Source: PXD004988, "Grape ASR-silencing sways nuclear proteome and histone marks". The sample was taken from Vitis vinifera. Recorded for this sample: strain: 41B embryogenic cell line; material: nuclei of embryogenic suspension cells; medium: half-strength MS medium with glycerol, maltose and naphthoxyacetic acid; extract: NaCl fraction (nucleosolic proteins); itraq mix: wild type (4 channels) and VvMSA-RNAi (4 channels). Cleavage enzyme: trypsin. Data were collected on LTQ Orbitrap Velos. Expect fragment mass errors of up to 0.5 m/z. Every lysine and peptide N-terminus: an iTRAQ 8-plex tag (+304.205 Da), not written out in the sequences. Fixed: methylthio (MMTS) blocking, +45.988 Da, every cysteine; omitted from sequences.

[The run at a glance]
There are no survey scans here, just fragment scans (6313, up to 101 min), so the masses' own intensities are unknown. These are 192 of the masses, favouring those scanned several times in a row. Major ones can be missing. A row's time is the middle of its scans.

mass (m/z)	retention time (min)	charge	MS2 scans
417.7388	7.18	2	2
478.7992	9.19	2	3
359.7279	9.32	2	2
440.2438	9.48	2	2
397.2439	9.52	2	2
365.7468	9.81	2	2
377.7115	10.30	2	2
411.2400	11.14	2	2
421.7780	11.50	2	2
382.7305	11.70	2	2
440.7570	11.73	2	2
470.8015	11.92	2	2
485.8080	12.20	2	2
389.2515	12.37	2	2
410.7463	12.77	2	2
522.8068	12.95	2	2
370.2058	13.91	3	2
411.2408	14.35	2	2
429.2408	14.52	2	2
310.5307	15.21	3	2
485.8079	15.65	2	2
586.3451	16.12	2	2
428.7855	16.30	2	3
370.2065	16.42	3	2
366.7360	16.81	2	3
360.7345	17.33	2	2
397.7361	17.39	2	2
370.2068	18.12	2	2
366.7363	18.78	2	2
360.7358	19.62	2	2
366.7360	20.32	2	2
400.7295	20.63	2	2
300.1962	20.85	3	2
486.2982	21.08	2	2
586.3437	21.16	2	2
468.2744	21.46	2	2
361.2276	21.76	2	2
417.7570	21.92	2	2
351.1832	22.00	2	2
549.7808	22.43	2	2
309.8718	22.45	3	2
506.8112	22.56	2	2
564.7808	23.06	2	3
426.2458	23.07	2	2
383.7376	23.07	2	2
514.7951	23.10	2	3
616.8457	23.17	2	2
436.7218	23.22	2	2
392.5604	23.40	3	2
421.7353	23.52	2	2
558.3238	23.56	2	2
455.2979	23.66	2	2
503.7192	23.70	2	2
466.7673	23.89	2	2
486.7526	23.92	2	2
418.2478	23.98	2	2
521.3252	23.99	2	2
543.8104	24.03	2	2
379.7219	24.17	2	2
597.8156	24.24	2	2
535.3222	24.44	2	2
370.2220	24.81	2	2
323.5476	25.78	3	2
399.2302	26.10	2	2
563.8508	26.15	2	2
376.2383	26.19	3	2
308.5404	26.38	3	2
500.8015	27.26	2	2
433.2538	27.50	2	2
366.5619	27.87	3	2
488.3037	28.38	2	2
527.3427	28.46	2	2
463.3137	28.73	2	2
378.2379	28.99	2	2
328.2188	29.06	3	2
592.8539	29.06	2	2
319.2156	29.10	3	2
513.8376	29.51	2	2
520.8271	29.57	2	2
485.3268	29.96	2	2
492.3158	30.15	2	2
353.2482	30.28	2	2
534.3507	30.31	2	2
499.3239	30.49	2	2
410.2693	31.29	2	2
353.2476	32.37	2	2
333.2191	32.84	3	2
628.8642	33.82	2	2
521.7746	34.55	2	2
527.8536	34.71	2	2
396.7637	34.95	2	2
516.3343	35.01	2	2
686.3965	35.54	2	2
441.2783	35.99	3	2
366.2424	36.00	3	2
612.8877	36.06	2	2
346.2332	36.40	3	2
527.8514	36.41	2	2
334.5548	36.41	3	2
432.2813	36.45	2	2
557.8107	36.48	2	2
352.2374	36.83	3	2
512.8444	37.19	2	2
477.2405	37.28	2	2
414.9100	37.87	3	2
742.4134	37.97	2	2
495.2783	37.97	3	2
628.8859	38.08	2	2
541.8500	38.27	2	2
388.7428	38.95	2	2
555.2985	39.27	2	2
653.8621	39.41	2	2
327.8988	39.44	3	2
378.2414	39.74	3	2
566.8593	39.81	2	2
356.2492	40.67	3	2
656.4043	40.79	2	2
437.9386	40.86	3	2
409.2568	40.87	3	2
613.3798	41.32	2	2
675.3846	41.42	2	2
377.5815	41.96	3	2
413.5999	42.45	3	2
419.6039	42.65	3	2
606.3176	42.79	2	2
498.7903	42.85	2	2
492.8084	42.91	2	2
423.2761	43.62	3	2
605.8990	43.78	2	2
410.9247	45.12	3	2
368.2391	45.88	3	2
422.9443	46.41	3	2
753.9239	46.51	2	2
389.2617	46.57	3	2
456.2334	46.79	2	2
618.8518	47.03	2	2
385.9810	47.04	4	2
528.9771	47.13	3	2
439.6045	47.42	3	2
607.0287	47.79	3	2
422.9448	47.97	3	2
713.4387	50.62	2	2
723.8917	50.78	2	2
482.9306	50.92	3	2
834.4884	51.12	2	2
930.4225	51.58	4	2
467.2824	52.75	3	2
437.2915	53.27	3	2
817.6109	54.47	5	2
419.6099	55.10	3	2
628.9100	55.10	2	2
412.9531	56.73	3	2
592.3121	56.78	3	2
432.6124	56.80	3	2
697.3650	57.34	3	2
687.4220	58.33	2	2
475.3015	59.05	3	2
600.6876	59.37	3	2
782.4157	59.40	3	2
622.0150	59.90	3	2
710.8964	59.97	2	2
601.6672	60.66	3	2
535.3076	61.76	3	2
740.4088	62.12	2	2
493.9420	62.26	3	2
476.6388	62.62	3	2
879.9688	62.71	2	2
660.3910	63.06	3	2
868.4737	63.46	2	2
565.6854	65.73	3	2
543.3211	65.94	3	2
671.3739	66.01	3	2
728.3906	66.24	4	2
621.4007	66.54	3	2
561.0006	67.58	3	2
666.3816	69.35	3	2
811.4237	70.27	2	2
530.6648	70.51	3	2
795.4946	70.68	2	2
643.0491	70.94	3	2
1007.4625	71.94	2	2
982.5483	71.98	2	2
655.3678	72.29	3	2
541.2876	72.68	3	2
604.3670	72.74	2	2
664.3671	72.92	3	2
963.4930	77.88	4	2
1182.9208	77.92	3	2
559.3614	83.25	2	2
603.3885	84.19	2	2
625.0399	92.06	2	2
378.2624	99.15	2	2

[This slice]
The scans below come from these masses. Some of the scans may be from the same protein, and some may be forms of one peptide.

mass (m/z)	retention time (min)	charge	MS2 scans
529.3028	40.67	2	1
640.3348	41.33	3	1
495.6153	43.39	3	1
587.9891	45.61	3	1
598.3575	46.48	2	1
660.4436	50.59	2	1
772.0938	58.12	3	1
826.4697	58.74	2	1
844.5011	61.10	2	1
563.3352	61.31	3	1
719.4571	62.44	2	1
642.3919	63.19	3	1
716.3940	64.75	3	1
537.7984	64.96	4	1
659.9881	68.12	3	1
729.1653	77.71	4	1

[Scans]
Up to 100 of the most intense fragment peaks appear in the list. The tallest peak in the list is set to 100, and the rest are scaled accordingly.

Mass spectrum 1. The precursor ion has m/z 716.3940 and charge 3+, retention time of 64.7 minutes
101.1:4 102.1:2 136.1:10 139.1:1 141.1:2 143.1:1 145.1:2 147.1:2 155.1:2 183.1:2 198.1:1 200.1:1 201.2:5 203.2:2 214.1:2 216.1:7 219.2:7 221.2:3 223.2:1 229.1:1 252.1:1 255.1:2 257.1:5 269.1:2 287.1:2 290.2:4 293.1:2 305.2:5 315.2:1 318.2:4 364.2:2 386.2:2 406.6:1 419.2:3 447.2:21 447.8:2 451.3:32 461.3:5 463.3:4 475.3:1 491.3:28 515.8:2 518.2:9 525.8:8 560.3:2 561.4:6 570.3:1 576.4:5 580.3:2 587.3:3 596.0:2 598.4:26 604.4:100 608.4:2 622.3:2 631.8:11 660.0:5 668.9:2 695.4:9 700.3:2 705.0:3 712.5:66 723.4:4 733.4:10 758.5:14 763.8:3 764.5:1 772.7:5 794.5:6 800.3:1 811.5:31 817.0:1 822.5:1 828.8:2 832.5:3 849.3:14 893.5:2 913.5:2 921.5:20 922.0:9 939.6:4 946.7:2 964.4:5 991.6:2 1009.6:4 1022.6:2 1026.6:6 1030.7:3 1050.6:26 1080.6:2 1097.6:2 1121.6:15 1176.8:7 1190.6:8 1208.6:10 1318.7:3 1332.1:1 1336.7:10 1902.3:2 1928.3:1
Assignments: 451.3: y1; 598.4: y2; 712.5: y3; 811.5: y4; 939.6: y5; 1026.6: y6; 1097.6: y7; 772.7: y11++; 491.3: b1; 604.4: b2; 758.5: b4; 921.5: b5; 1050.6: b6; 525.8: b6++; 1121.6: b7; 561.4: b7++; 1208.6: b8; 1336.7: b9; 849.3: b12++; 580.3: y2-H2O; 794.5: y4-NH3; 1009.6: y6-NH3; 1190.6: b8-H2O; 596.0: b8-H2O++; 1318.7: b9-H2O; 660.0: b9-H2O++; 463.3: a1; 576.4: a2; 695.4: y9++ or y3-NH3; 136.1: Imm-Y
Hits:
1. WLPGYEASQVNFK (very high)
Source protein: RRM domain-containing protein (VitviT2T_014288, A0ABY9CK39)

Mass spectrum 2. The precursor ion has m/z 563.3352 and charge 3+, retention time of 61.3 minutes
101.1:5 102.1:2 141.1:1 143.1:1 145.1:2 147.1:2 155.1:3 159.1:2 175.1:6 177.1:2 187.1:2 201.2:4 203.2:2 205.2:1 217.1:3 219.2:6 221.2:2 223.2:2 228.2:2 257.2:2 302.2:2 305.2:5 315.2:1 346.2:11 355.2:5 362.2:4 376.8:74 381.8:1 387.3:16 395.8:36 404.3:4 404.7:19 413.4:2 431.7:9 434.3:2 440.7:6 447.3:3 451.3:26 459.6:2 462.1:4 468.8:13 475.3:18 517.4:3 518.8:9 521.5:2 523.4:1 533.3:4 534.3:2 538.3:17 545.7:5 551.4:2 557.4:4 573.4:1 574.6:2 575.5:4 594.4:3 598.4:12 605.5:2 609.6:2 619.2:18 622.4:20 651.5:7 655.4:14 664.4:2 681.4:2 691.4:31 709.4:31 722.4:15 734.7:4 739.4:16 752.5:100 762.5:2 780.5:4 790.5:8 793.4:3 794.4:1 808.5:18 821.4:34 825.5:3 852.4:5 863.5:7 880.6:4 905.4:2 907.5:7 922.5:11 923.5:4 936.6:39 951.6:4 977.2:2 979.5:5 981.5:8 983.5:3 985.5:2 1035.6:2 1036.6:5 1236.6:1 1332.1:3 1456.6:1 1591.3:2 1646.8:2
Assignments: 451.3: y1; 598.4: y2; 655.4: y3; 752.5: y4; 376.8: y4++; 880.6: y5; 440.7: y5++; 979.5: y6; 664.4: y9++; 362.2: b1; 475.3: b2; 622.4: b3; 709.4: b4; 808.5: b5; 404.7: b5++; 936.6: b6; 468.8: b6++; 517.4: b7++; 619.2: b9++; 863.5: y5-NH3; 431.7: y5-H2O++; 691.4: b4-H2O; 790.5: b5-H2O; 395.8: b5-H2O++; 447.3: a2; 594.4: a3; 681.4: a4
Hits:
1. GLFSVQPGFK (very high)
Source protein: RRM domain-containing protein (VitviT2T_014288, A0ABY9CK39)

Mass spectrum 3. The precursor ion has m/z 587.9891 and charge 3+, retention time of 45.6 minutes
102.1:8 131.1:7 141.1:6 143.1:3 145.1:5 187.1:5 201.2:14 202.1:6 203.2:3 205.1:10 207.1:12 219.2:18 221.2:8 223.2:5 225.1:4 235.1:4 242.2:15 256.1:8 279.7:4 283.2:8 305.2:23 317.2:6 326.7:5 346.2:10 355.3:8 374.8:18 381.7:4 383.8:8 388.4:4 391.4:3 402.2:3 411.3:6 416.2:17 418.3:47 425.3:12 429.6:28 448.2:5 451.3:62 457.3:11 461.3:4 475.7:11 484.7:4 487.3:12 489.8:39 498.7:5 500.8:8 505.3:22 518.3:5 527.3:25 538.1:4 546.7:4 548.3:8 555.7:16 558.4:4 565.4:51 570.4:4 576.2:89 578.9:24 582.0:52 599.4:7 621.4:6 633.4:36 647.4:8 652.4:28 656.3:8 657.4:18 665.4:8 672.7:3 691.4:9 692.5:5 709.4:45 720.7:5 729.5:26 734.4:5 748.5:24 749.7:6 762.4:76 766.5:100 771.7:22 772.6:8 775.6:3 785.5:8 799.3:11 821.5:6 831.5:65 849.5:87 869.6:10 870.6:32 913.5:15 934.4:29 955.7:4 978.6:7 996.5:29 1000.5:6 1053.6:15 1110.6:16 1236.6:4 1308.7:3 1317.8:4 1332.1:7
Assignments: 451.3: y1; 565.4: y2; 283.2: y2++; 652.4: y3; 326.7: y3++; 709.4: y4; 355.3: y4++; 766.5: y5; 383.8: y5++; 913.5: y6; 457.3: y6++; 1000.5: y7; 500.8: y7++; 418.3: b1; 505.3: b2; 576.2: b3; 633.4: b4; 762.4: b5; 849.5: b6; 425.3: b6++; 996.5: b7; 1053.6: b8; 527.3: b8++; 1110.6: b9; 555.7: b9++; 599.4: b10++; 656.3: b11++; 691.4: y4-H2O; 748.5: y5-H2O; 487.3: b2-H2O; 558.4: b3-H2O; 831.5: b6-H2O; 416.2: b6-H2O++; 978.6: b7-H2O; 489.8: b7-H2O++; 518.3: b8-H2O++; 647.4: b11-H2O++; 734.4: a5; 582.0: parent-H2O+++; 749.7: y5-H2O isotope
Hits:
1. LSAGESFGGSNK (very high)
Source protein: RING-type domain-containing protein (VitviT2T_008259, A0ABY9C1A0)

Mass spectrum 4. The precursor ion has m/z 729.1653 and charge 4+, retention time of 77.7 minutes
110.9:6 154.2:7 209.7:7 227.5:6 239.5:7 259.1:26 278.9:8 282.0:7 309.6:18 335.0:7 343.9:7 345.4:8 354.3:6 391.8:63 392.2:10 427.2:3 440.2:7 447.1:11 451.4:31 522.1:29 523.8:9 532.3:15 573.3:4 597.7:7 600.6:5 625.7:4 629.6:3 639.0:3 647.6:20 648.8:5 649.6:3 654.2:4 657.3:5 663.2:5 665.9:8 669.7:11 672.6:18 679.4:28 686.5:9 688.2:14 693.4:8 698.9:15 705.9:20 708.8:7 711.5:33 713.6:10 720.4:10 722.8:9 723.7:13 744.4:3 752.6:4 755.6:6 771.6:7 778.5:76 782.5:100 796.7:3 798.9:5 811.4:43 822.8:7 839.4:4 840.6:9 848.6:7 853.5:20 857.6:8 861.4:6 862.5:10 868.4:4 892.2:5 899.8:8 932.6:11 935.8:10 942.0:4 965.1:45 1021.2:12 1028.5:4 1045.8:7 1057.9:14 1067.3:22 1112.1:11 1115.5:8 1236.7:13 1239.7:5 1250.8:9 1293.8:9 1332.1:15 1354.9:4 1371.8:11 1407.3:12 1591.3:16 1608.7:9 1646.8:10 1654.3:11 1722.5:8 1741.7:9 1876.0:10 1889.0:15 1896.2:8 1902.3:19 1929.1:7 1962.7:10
Assignments: 451.4: y1; 782.5: y4; 391.8: y4++; 853.5: y5; 427.2: y5++; 705.9: y11++; 811.4: y13++; 861.4: y14++; 532.3: b3; 679.4: b4; 778.5: b5; 932.6: b7; 1045.8: b8; 1293.8: b10; 647.6: b10++; 752.6: b12++; 857.6: b6-H2O; 1057.9: b19-H2O++
Hits:
1. GAVFVPGLFTPISAANDVAPYAK (very high)
Source protein: Uncharacterized protein (VitviT2T_014633, A0ABY9CL32)

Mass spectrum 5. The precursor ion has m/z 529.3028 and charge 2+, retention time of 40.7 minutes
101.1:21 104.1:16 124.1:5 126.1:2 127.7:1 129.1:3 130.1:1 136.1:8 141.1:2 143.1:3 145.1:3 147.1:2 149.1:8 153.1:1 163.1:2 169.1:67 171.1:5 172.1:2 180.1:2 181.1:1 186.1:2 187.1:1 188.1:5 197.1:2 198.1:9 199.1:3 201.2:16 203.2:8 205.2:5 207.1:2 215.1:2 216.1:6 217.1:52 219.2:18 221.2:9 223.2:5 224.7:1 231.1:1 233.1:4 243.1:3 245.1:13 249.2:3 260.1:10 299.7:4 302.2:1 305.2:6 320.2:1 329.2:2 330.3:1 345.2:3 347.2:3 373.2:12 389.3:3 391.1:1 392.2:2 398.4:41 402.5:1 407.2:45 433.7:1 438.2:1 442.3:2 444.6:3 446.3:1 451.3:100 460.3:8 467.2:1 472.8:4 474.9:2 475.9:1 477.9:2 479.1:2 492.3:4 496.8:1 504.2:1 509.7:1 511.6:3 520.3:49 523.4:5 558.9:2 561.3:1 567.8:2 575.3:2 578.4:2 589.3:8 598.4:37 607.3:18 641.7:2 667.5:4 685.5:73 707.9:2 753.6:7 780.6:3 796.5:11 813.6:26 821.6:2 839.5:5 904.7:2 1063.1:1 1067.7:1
Assignments: -
Hits: no peptide assigned

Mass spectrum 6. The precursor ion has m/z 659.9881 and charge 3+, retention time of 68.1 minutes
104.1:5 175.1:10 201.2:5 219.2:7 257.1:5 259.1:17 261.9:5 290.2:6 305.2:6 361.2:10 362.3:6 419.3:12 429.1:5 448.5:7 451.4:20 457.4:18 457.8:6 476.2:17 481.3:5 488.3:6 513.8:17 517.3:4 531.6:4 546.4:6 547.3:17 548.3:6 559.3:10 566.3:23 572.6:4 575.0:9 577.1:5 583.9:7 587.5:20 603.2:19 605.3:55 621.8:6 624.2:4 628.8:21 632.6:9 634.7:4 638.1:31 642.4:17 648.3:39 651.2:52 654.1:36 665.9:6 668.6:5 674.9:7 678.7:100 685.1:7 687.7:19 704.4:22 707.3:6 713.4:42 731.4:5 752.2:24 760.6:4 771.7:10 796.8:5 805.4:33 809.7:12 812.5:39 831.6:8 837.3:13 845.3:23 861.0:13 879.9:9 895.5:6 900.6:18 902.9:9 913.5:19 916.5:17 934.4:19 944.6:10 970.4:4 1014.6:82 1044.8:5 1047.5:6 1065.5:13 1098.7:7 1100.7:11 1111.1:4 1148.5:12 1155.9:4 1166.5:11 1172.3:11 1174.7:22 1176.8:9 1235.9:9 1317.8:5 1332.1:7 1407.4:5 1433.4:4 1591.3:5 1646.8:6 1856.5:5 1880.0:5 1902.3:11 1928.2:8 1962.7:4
Assignments: 175.1: y1; 290.2: y2; 361.2: y3; 476.2: y4; 605.3: y5; 704.4: y6; 805.4: y7; 934.4: y8; 1065.5: y9; 1166.5: y10; 583.9: y10++; 362.3: b1; 566.3: b3; 713.4: b4; 812.5: b5; 913.5: b6; 457.4: b6++; 587.5: b8++; 638.1: b9++; 687.7: b10++; 752.2: b11++; 809.7: b12++; 845.3: b13++; 902.9: b14++; 1047.5: y9-H2O; 1148.5: y10-H2O; 895.5: b6-H2O; 513.8: b7-H2O++; 628.8: b9-H2O++; 678.7: b10-H2O++; 481.3: a2; 654.1: parent-H2O+++; 104.1: Imm-M
Hits:
1. GFGFVTMETVEDADR (very high)
Source protein: Beta-adaptin-like protein C (BETAC-AD_2, A0A438E6I9)

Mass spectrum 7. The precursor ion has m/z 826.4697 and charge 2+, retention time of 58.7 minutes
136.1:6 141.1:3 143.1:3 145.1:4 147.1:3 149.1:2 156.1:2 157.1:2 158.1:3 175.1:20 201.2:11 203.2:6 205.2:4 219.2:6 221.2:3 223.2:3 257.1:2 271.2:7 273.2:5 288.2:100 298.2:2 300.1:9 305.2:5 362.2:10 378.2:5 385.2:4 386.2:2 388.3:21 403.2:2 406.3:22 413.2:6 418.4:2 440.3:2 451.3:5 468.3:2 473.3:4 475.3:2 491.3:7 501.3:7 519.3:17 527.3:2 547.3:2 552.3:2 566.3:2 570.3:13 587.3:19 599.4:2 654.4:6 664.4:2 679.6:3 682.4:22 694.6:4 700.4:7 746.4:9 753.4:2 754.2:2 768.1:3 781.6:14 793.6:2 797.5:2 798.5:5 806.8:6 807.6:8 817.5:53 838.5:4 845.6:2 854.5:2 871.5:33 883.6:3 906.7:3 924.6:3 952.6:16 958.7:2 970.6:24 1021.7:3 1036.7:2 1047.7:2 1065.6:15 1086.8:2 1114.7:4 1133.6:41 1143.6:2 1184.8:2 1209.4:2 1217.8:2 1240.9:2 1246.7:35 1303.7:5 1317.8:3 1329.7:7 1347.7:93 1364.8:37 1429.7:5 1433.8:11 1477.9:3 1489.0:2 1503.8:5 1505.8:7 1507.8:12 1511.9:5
Assignments: 175.1: y1; 288.2: y2; 403.2: y3; 587.3: y5; 700.4: y6; 871.5: y8; 970.6: y9; 1133.6: y10; 1246.7: y11; 406.3: b1; 519.3: b2; 682.4: b3; 781.6: b4; 838.5: b5; 952.6: b6; 1065.6: b7; 1364.8: b10; 1477.9: b11; 158.1: y1-NH3; 271.2: y2-NH3; 385.2: y3-H2O; 473.3: y4-NH3; 570.3: y5-NH3; 797.5: y7-NH3; 854.5: y8-NH3; 501.3: b2-H2O; 664.4: b3-H2O; 1047.7: b7-H2O; 1347.7: b10-NH3; 378.2: a1; 491.3: a2; 654.4: a3; 924.6: a6; 817.5: parent-H2O++; 136.1: Imm-Y
Hits:
1. TIYVGNLPSDIR (very high)
Source protein: Serine/arginine-rich splicing factor SR34A (SR34A_1, A0A438HX74)

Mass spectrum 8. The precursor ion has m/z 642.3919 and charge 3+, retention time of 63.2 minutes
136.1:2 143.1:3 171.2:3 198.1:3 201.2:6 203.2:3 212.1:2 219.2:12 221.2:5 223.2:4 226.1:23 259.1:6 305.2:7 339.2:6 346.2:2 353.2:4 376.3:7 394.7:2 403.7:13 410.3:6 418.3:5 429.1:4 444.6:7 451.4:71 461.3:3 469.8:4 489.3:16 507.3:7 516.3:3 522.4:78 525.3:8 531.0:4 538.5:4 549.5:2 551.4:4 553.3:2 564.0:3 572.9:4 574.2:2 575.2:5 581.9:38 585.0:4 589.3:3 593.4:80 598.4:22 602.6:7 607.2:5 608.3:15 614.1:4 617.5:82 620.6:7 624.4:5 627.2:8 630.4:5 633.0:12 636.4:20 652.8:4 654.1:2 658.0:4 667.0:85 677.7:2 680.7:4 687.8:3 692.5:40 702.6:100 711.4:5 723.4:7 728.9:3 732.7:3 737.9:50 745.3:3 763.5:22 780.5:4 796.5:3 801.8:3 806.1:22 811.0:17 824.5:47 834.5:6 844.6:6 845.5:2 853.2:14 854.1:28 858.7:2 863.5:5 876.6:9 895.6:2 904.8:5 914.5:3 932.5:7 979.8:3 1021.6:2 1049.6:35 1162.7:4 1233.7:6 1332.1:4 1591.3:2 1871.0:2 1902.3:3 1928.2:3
Assignments: 451.4: y1; 226.1: y1++; 522.4: y2; 593.4: y3; 692.5: y4; 763.5: y5; 876.6: y6; 551.4: y8++; 376.3: b1; 489.3: b2; 636.4: b3; 723.4: b4; 824.5: b5; 1049.6: b7; 525.3: b7++; 1162.7: b8; 581.9: b8++; 1233.7: b9; 617.5: b9++; 667.0: b10++; 702.6: b11++; 737.9: b12++; 516.3: b7-H2O++; 572.9: b8-H2O++; 658.0: b10-H2O++; 728.9: b12-H2O++; 796.5: a5; 608.3: b9-H2O++ or a3
Hits:
1. ALFSTPQLAVAAK (very high)
Source protein: RRM domain-containing protein (VitviT2T_014288, A0ABY9CK39)

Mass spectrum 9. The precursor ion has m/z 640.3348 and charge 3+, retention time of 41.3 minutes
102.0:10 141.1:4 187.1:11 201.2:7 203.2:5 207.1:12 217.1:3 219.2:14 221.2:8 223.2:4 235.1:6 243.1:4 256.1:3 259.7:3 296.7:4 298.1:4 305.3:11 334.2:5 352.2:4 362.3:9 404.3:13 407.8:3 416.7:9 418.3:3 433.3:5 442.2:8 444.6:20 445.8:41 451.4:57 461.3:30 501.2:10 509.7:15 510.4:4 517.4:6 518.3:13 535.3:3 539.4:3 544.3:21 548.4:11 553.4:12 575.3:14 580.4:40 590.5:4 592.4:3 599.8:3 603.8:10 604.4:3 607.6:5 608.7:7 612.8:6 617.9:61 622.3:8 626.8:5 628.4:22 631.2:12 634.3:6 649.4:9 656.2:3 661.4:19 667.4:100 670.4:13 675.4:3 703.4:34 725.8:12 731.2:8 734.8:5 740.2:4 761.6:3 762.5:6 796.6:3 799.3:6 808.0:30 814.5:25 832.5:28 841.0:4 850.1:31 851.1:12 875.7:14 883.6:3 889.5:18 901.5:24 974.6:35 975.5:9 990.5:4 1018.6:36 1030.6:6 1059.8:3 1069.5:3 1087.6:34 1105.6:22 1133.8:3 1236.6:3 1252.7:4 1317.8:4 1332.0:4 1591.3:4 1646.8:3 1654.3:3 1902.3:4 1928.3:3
Assignments: 451.4: y1; 580.4: y2; 667.4: y3; 814.5: y4; 901.5: y5; 1030.6: y6; 1087.6: y7; 608.7: y8++; 362.3: b1; 461.3: b2; 518.3: b3; 575.3: b4; 703.4: b5; 832.5: b6; 416.7: b6++; 889.5: b7; 1018.6: b8; 509.7: b8++; 1105.6: b9; 553.4: b9++; 1252.7: b10; 626.8: b10++; 670.4: b11++; 734.8: b12++; 649.4: y3-H2O; 1069.5: y7-H2O; 535.3: y7-H2O++; 599.8: y8-H2O++; 617.9: b10-H2O++; 661.4: b11-H2O++; 725.8: b12-H2O++; 675.4: a5; 544.3: y7++ or b9-H2O++
Hits:
1. GVGGQEGESFSEK (very high)
Source protein: RING-type domain-containing protein (VitviT2T_008259, A0ABY9C1A0)

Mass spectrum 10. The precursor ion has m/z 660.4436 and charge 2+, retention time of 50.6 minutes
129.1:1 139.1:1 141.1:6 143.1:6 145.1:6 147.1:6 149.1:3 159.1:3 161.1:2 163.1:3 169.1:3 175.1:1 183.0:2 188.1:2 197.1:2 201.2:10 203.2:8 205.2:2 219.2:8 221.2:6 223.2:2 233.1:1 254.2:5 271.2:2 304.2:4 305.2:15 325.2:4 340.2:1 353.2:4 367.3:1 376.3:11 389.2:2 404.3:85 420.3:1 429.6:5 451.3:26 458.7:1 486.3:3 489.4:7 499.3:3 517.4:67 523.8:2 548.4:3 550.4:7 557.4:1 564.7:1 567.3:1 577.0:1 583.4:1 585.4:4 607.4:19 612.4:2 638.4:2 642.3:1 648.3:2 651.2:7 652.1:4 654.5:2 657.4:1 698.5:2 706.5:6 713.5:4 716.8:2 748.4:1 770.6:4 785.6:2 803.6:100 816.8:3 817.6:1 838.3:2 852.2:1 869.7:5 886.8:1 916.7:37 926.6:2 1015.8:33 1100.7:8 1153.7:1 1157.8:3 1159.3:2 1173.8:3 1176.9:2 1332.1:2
Assignments: 451.3: y1; 550.4: y2; 607.4: y3; 706.5: y4; 803.6: y5; 916.7: y6; 404.3: b1; 517.4: b2; 713.5: b4; 770.6: b5; 869.7: b6; 499.3: b2-H2O; 376.3: a1; 489.4: a2
Hits:
1. VIPVGVK (very high)
Source protein: 10 kDa chaperonin, mitochondrial (VitviT2T_000414, A0ABY9BCH1)

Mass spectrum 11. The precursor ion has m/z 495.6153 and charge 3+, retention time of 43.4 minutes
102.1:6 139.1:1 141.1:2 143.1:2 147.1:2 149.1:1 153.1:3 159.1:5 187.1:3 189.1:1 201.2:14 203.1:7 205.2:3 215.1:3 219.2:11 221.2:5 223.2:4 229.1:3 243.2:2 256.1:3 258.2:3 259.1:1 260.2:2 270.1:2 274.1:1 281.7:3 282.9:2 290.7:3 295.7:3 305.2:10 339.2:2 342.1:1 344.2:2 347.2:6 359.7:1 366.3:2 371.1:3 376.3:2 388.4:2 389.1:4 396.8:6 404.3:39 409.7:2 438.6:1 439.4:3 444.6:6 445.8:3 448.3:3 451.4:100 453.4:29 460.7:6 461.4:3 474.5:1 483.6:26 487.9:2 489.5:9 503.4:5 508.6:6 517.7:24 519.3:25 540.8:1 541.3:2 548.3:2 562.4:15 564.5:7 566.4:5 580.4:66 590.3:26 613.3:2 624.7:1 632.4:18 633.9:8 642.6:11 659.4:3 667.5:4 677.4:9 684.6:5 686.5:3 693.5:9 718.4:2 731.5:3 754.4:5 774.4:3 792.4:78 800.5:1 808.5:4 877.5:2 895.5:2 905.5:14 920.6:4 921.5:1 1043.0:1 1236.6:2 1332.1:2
Assignments: 451.4: y1; 580.4: y2; 290.7: y2++; 693.5: y3; 808.5: y4; 895.5: y5; 448.3: y5++; 483.6: y6++; 541.3: y7++; 404.3: b1; 519.3: b2; 590.3: b3; 677.4: b4; 339.2: b4++; 792.4: b5; 905.5: b6; 453.4: b6++; 517.7: b7++; 659.4: b4-H2O; 774.4: b5-H2O; 376.3: a1; 562.4: a3 or y2-H2O
Hits:
1. VN[+0.9840]ASDLEK (very high)
Source protein: Beta-adaptin-like protein C (BETAC-AD_2, A0A438E6I9)

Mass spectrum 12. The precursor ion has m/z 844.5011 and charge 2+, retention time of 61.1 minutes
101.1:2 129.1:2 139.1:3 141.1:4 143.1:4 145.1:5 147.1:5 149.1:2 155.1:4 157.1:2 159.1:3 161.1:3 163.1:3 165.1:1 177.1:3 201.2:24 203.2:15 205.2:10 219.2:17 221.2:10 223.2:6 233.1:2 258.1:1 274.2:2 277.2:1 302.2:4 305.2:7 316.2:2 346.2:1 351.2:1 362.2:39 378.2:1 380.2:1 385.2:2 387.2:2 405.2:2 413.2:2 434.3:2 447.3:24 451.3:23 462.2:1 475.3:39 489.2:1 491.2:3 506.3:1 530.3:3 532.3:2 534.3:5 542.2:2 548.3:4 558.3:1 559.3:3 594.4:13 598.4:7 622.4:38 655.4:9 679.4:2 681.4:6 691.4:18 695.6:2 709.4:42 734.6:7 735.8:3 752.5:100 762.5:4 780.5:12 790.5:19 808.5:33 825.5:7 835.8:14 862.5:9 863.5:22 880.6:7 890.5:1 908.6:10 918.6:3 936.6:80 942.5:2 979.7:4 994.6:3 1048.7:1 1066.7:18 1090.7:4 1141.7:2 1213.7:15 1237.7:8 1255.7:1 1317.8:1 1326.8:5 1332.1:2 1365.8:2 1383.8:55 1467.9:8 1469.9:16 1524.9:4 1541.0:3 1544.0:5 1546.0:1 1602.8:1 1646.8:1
The same neutral mass as scan 2, in a different charge state and at about the same time. Shared peaks include scan 2's b5, b6, y1, y2, y3, y4, y5 and y6.
Assignments: 451.3: y1; 598.4: y2; 655.4: y3; 752.5: y4; 880.6: y5; 979.7: y6; 1066.7: y7; 1213.7: y8; 1326.8: y9; 362.2: b1; 475.3: b2; 622.4: b3; 709.4: b4; 808.5: b5; 936.6: b6; 1090.7: b8; 1237.7: b9; 734.6: y4-H2O; 862.5: y5-H2O; 863.5: y5-NH3; 691.4: b4-H2O; 790.5: b5-H2O; 918.6: b6-H2O; 447.3: a2; 594.4: a3; 681.4: a4; 780.5: a5; 908.6: a6; 835.8: parent-H2O++; 735.8: y4-H2O isotope
Hits:
1. GLFSVQPGFK (very high)
Source protein: RRM domain-containing protein (VitviT2T_014288, A0ABY9CK39)

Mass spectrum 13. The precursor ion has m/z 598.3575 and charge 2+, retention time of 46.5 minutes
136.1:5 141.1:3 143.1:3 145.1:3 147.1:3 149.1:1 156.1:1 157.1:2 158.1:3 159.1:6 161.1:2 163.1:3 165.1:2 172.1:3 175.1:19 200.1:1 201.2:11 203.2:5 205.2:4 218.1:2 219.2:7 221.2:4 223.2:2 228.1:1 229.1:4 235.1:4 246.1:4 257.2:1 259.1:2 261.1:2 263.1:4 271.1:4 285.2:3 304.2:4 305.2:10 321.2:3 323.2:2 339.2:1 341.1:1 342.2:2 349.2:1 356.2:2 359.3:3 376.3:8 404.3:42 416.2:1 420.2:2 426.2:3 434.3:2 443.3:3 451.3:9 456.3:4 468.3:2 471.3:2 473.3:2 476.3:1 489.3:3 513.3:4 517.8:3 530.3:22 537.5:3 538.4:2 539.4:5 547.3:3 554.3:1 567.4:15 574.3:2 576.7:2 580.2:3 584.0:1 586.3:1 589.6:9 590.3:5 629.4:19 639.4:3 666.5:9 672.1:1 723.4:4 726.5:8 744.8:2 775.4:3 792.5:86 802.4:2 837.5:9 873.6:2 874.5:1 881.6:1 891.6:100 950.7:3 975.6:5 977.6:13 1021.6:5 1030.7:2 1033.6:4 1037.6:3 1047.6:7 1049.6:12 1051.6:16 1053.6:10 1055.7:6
Assignments: 175.1: y1; 246.1: y2; 359.3: y3; 530.3: y5; 629.4: y6; 792.5: y7; 404.3: b1; 567.4: b2; 666.5: b3; 723.4: b4; 837.5: b5; 950.7: b6; 1021.6: b7; 157.1: y1-H2O; 158.1: y1-NH3; 229.1: y2-NH3; 342.2: y3-NH3; 456.3: y4-NH3; 513.3: y5-NH3; 775.4: y7-NH3; 376.3: a1; 539.4: a2; 589.6: parent-H2O++; 136.1: Imm-Y
Hits:
1. VYVGNLAR (very high)
Source protein: RRM domain-containing protein (VitviT2T_020636, A0ABY9D6P7)

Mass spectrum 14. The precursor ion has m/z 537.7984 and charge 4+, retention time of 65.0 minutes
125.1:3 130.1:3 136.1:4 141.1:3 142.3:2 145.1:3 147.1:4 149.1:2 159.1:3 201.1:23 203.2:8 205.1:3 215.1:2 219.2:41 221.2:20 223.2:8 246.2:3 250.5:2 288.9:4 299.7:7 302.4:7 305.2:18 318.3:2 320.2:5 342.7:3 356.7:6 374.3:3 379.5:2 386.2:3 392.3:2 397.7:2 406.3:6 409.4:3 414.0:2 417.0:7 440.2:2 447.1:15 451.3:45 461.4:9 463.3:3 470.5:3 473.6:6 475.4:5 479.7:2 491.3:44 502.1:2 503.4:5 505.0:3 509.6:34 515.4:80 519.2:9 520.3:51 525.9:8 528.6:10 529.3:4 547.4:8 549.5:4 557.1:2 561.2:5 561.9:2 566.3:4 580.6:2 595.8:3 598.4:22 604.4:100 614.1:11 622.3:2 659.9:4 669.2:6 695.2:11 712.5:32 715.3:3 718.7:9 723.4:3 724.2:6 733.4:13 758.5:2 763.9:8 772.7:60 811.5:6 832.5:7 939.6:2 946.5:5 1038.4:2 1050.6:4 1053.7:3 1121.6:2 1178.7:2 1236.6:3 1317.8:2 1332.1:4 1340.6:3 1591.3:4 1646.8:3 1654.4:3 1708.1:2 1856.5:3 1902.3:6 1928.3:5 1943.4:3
Assignments: 451.3: y1; 598.4: y2; 712.5: y3; 356.7: y3++; 811.5: y4; 406.3: y4++; 939.6: y5; 470.5: y5++; 549.5: y7++; 614.1: y8++; 695.2: y9++; 772.7: y11++; 491.3: b1; 604.4: b2; 758.5: b4; 1050.6: b6; 525.9: b6++; 1121.6: b7; 718.7: b10++; 659.9: b9-H2O++; 463.3: a1; 461.4: b5++ or y5-H2O++; 763.9: y11-NH3++ or y11-H2O++; 136.1: Imm-Y; 159.1: Imm-W
Hits:
1. WLPGYEASQVNFK at M+1 (very high)
Source protein: RRM domain-containing protein (VitviT2T_014288, A0ABY9CK39)

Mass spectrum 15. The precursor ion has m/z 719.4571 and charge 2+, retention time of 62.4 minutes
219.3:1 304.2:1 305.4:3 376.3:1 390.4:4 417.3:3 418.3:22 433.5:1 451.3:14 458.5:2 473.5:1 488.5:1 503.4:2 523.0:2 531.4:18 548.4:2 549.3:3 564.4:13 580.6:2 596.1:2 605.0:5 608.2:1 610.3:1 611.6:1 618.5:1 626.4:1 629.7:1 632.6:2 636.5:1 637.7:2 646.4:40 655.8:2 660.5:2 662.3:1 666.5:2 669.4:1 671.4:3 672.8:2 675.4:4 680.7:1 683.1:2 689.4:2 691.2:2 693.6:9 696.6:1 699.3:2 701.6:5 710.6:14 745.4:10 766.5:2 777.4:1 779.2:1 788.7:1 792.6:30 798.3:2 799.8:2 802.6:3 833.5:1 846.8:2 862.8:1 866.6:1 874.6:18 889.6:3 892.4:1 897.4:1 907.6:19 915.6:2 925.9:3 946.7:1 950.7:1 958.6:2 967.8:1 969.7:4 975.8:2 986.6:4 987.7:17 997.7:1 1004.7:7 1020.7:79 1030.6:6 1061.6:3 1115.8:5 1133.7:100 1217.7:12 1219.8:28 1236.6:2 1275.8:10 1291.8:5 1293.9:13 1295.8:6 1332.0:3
Assignments: 451.3: y1; 564.4: y2; 693.6: y3; 792.6: y4; 907.6: y5; 1020.7: y6; 418.3: b1; 531.4: b2; 646.4: b3; 745.4: b4; 874.6: b5; 987.7: b6; 675.4: y3-H2O; 889.6: y5-H2O; 969.7: b6-H2O; 390.4: a1; 710.6: parent-H2O++
Hits:
1. ILDVELK (high)
Source protein: Serine/arginine-rich splicing factor SR34A (SR34A_1, A0A438HX74)

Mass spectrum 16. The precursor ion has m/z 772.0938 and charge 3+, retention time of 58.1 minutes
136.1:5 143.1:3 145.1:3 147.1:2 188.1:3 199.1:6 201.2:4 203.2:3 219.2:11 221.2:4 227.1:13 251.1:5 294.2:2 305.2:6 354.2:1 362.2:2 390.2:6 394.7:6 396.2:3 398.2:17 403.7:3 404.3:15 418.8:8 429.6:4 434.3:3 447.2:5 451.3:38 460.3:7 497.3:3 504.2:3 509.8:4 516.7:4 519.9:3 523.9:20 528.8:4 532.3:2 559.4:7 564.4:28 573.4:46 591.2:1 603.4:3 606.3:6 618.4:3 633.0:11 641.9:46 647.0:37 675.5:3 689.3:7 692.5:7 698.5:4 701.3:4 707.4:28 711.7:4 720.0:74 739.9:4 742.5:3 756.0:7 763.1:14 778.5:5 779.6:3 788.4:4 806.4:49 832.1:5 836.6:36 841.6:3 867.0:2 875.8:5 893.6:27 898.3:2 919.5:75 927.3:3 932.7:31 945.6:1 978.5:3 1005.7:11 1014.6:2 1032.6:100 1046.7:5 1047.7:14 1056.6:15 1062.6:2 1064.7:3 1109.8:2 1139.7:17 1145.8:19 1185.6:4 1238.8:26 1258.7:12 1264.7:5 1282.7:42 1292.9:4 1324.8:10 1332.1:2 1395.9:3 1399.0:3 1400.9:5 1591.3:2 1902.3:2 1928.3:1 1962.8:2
Assignments: 451.3: y1; 564.4: y2; 692.5: y3; 836.6: y5; 418.8: y5++; 893.6: y6; 447.2: y6++; 1056.6: y7; 528.8: y7++; 1185.6: y8; 1282.7: y9; 641.9: y9++; 1395.9: y10; 698.5: y10++; 606.3: b3; 707.4: b4; 806.4: b5; 919.5: b6; 1032.6: b7; 1258.7: b9; 739.9: b11++; 932.7: b15++; 675.5: y3-NH3; 1264.7: y9-H2O; 633.0: y9-H2O++; 788.4: b5-H2O; 778.5: a5; 136.1: Imm-Y
Hits:
1. EGDTVLLPEYGGSQIK (very high)
Source protein: 10 kDa chaperonin, mitochondrial (VitviT2T_000414, A0ABY9BCH1)

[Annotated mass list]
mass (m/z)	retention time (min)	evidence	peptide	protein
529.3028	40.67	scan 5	unknown	-
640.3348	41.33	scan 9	GVGGQEGESFSEK	RING-type domain-containing protein (A0ABY9C1A0)
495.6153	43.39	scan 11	VN[+0.9840]ASDLEK	Beta-adaptin-like protein C (A0A438E6I9)
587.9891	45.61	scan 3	LSAGESFGGSNK	RING-type domain-containing protein (A0ABY9C1A0)
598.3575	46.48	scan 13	VYVGNLAR	RRM domain-containing protein (A0ABY9D6P7)
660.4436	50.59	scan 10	VIPVGVK	10 kDa chaperonin, mitochondrial (A0ABY9BCH1)
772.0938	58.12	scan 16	EGDTVLLPEYGGSQIK	10 kDa chaperonin, mitochondrial (A0ABY9BCH1)
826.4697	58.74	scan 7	TIYVGNLPSDIR	Serine/arginine-rich splicing factor SR34A (A0A438HX74)
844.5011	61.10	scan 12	GLFSVQPGFK	RRM domain-containing protein (A0ABY9CK39)
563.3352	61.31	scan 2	GLFSVQPGFK	RRM domain-containing protein (A0ABY9CK39)
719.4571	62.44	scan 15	ILDVELK	Serine/arginine-rich splicing factor SR34A (A0A438HX74)
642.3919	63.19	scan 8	ALFSTPQLAVAAK	RRM domain-containing protein (A0ABY9CK39)
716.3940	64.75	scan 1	WLPGYEASQVNFK	RRM domain-containing protein (A0ABY9CK39)
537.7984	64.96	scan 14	WLPGYEASQVNFK at M+1	RRM domain-containing protein (A0ABY9CK39)
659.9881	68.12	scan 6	GFGFVTMETVEDADR	Beta-adaptin-like protein C (A0A438E6I9)
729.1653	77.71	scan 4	GAVFVPGLFTPISAANDVAPYAK	Uncharacterized protein (A0ABY9CL32)

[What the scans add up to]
- Scans 1, 2, 8, 12 and 14: 3 peptides of RRM domain-containing protein (VitviT2T_014288, A0ABY9CK39). These scans cover residues 72-84, 92-104 and 242-251 of its 328 residues.
- Scans 3 and 9: 2 peptides of RING-type domain-containing protein (VitviT2T_008259, A0ABY9C1A0). These scans cover residues 753-765 and 1538-1549 of its 1669 residues.
- Scans 6 and 11: 2 peptides of Beta-adaptin-like protein C (BETAC-AD_2, A0A438E6I9). These scans cover residues 546-553 and 577-591 of its 727 residues.
- Scans 7 and 15: 2 peptides of Serine/arginine-rich splicing factor SR34A (SR34A_1, A0A438HX74). These scans cover residues 8-19 and 33-39 of its 394 residues.
- Scans 10 and 16: 2 peptides of 10 kDa chaperonin, mitochondrial (VitviT2T_000414, A0ABY9BCH1). These scans cover residues 55-77 of its 97 residues.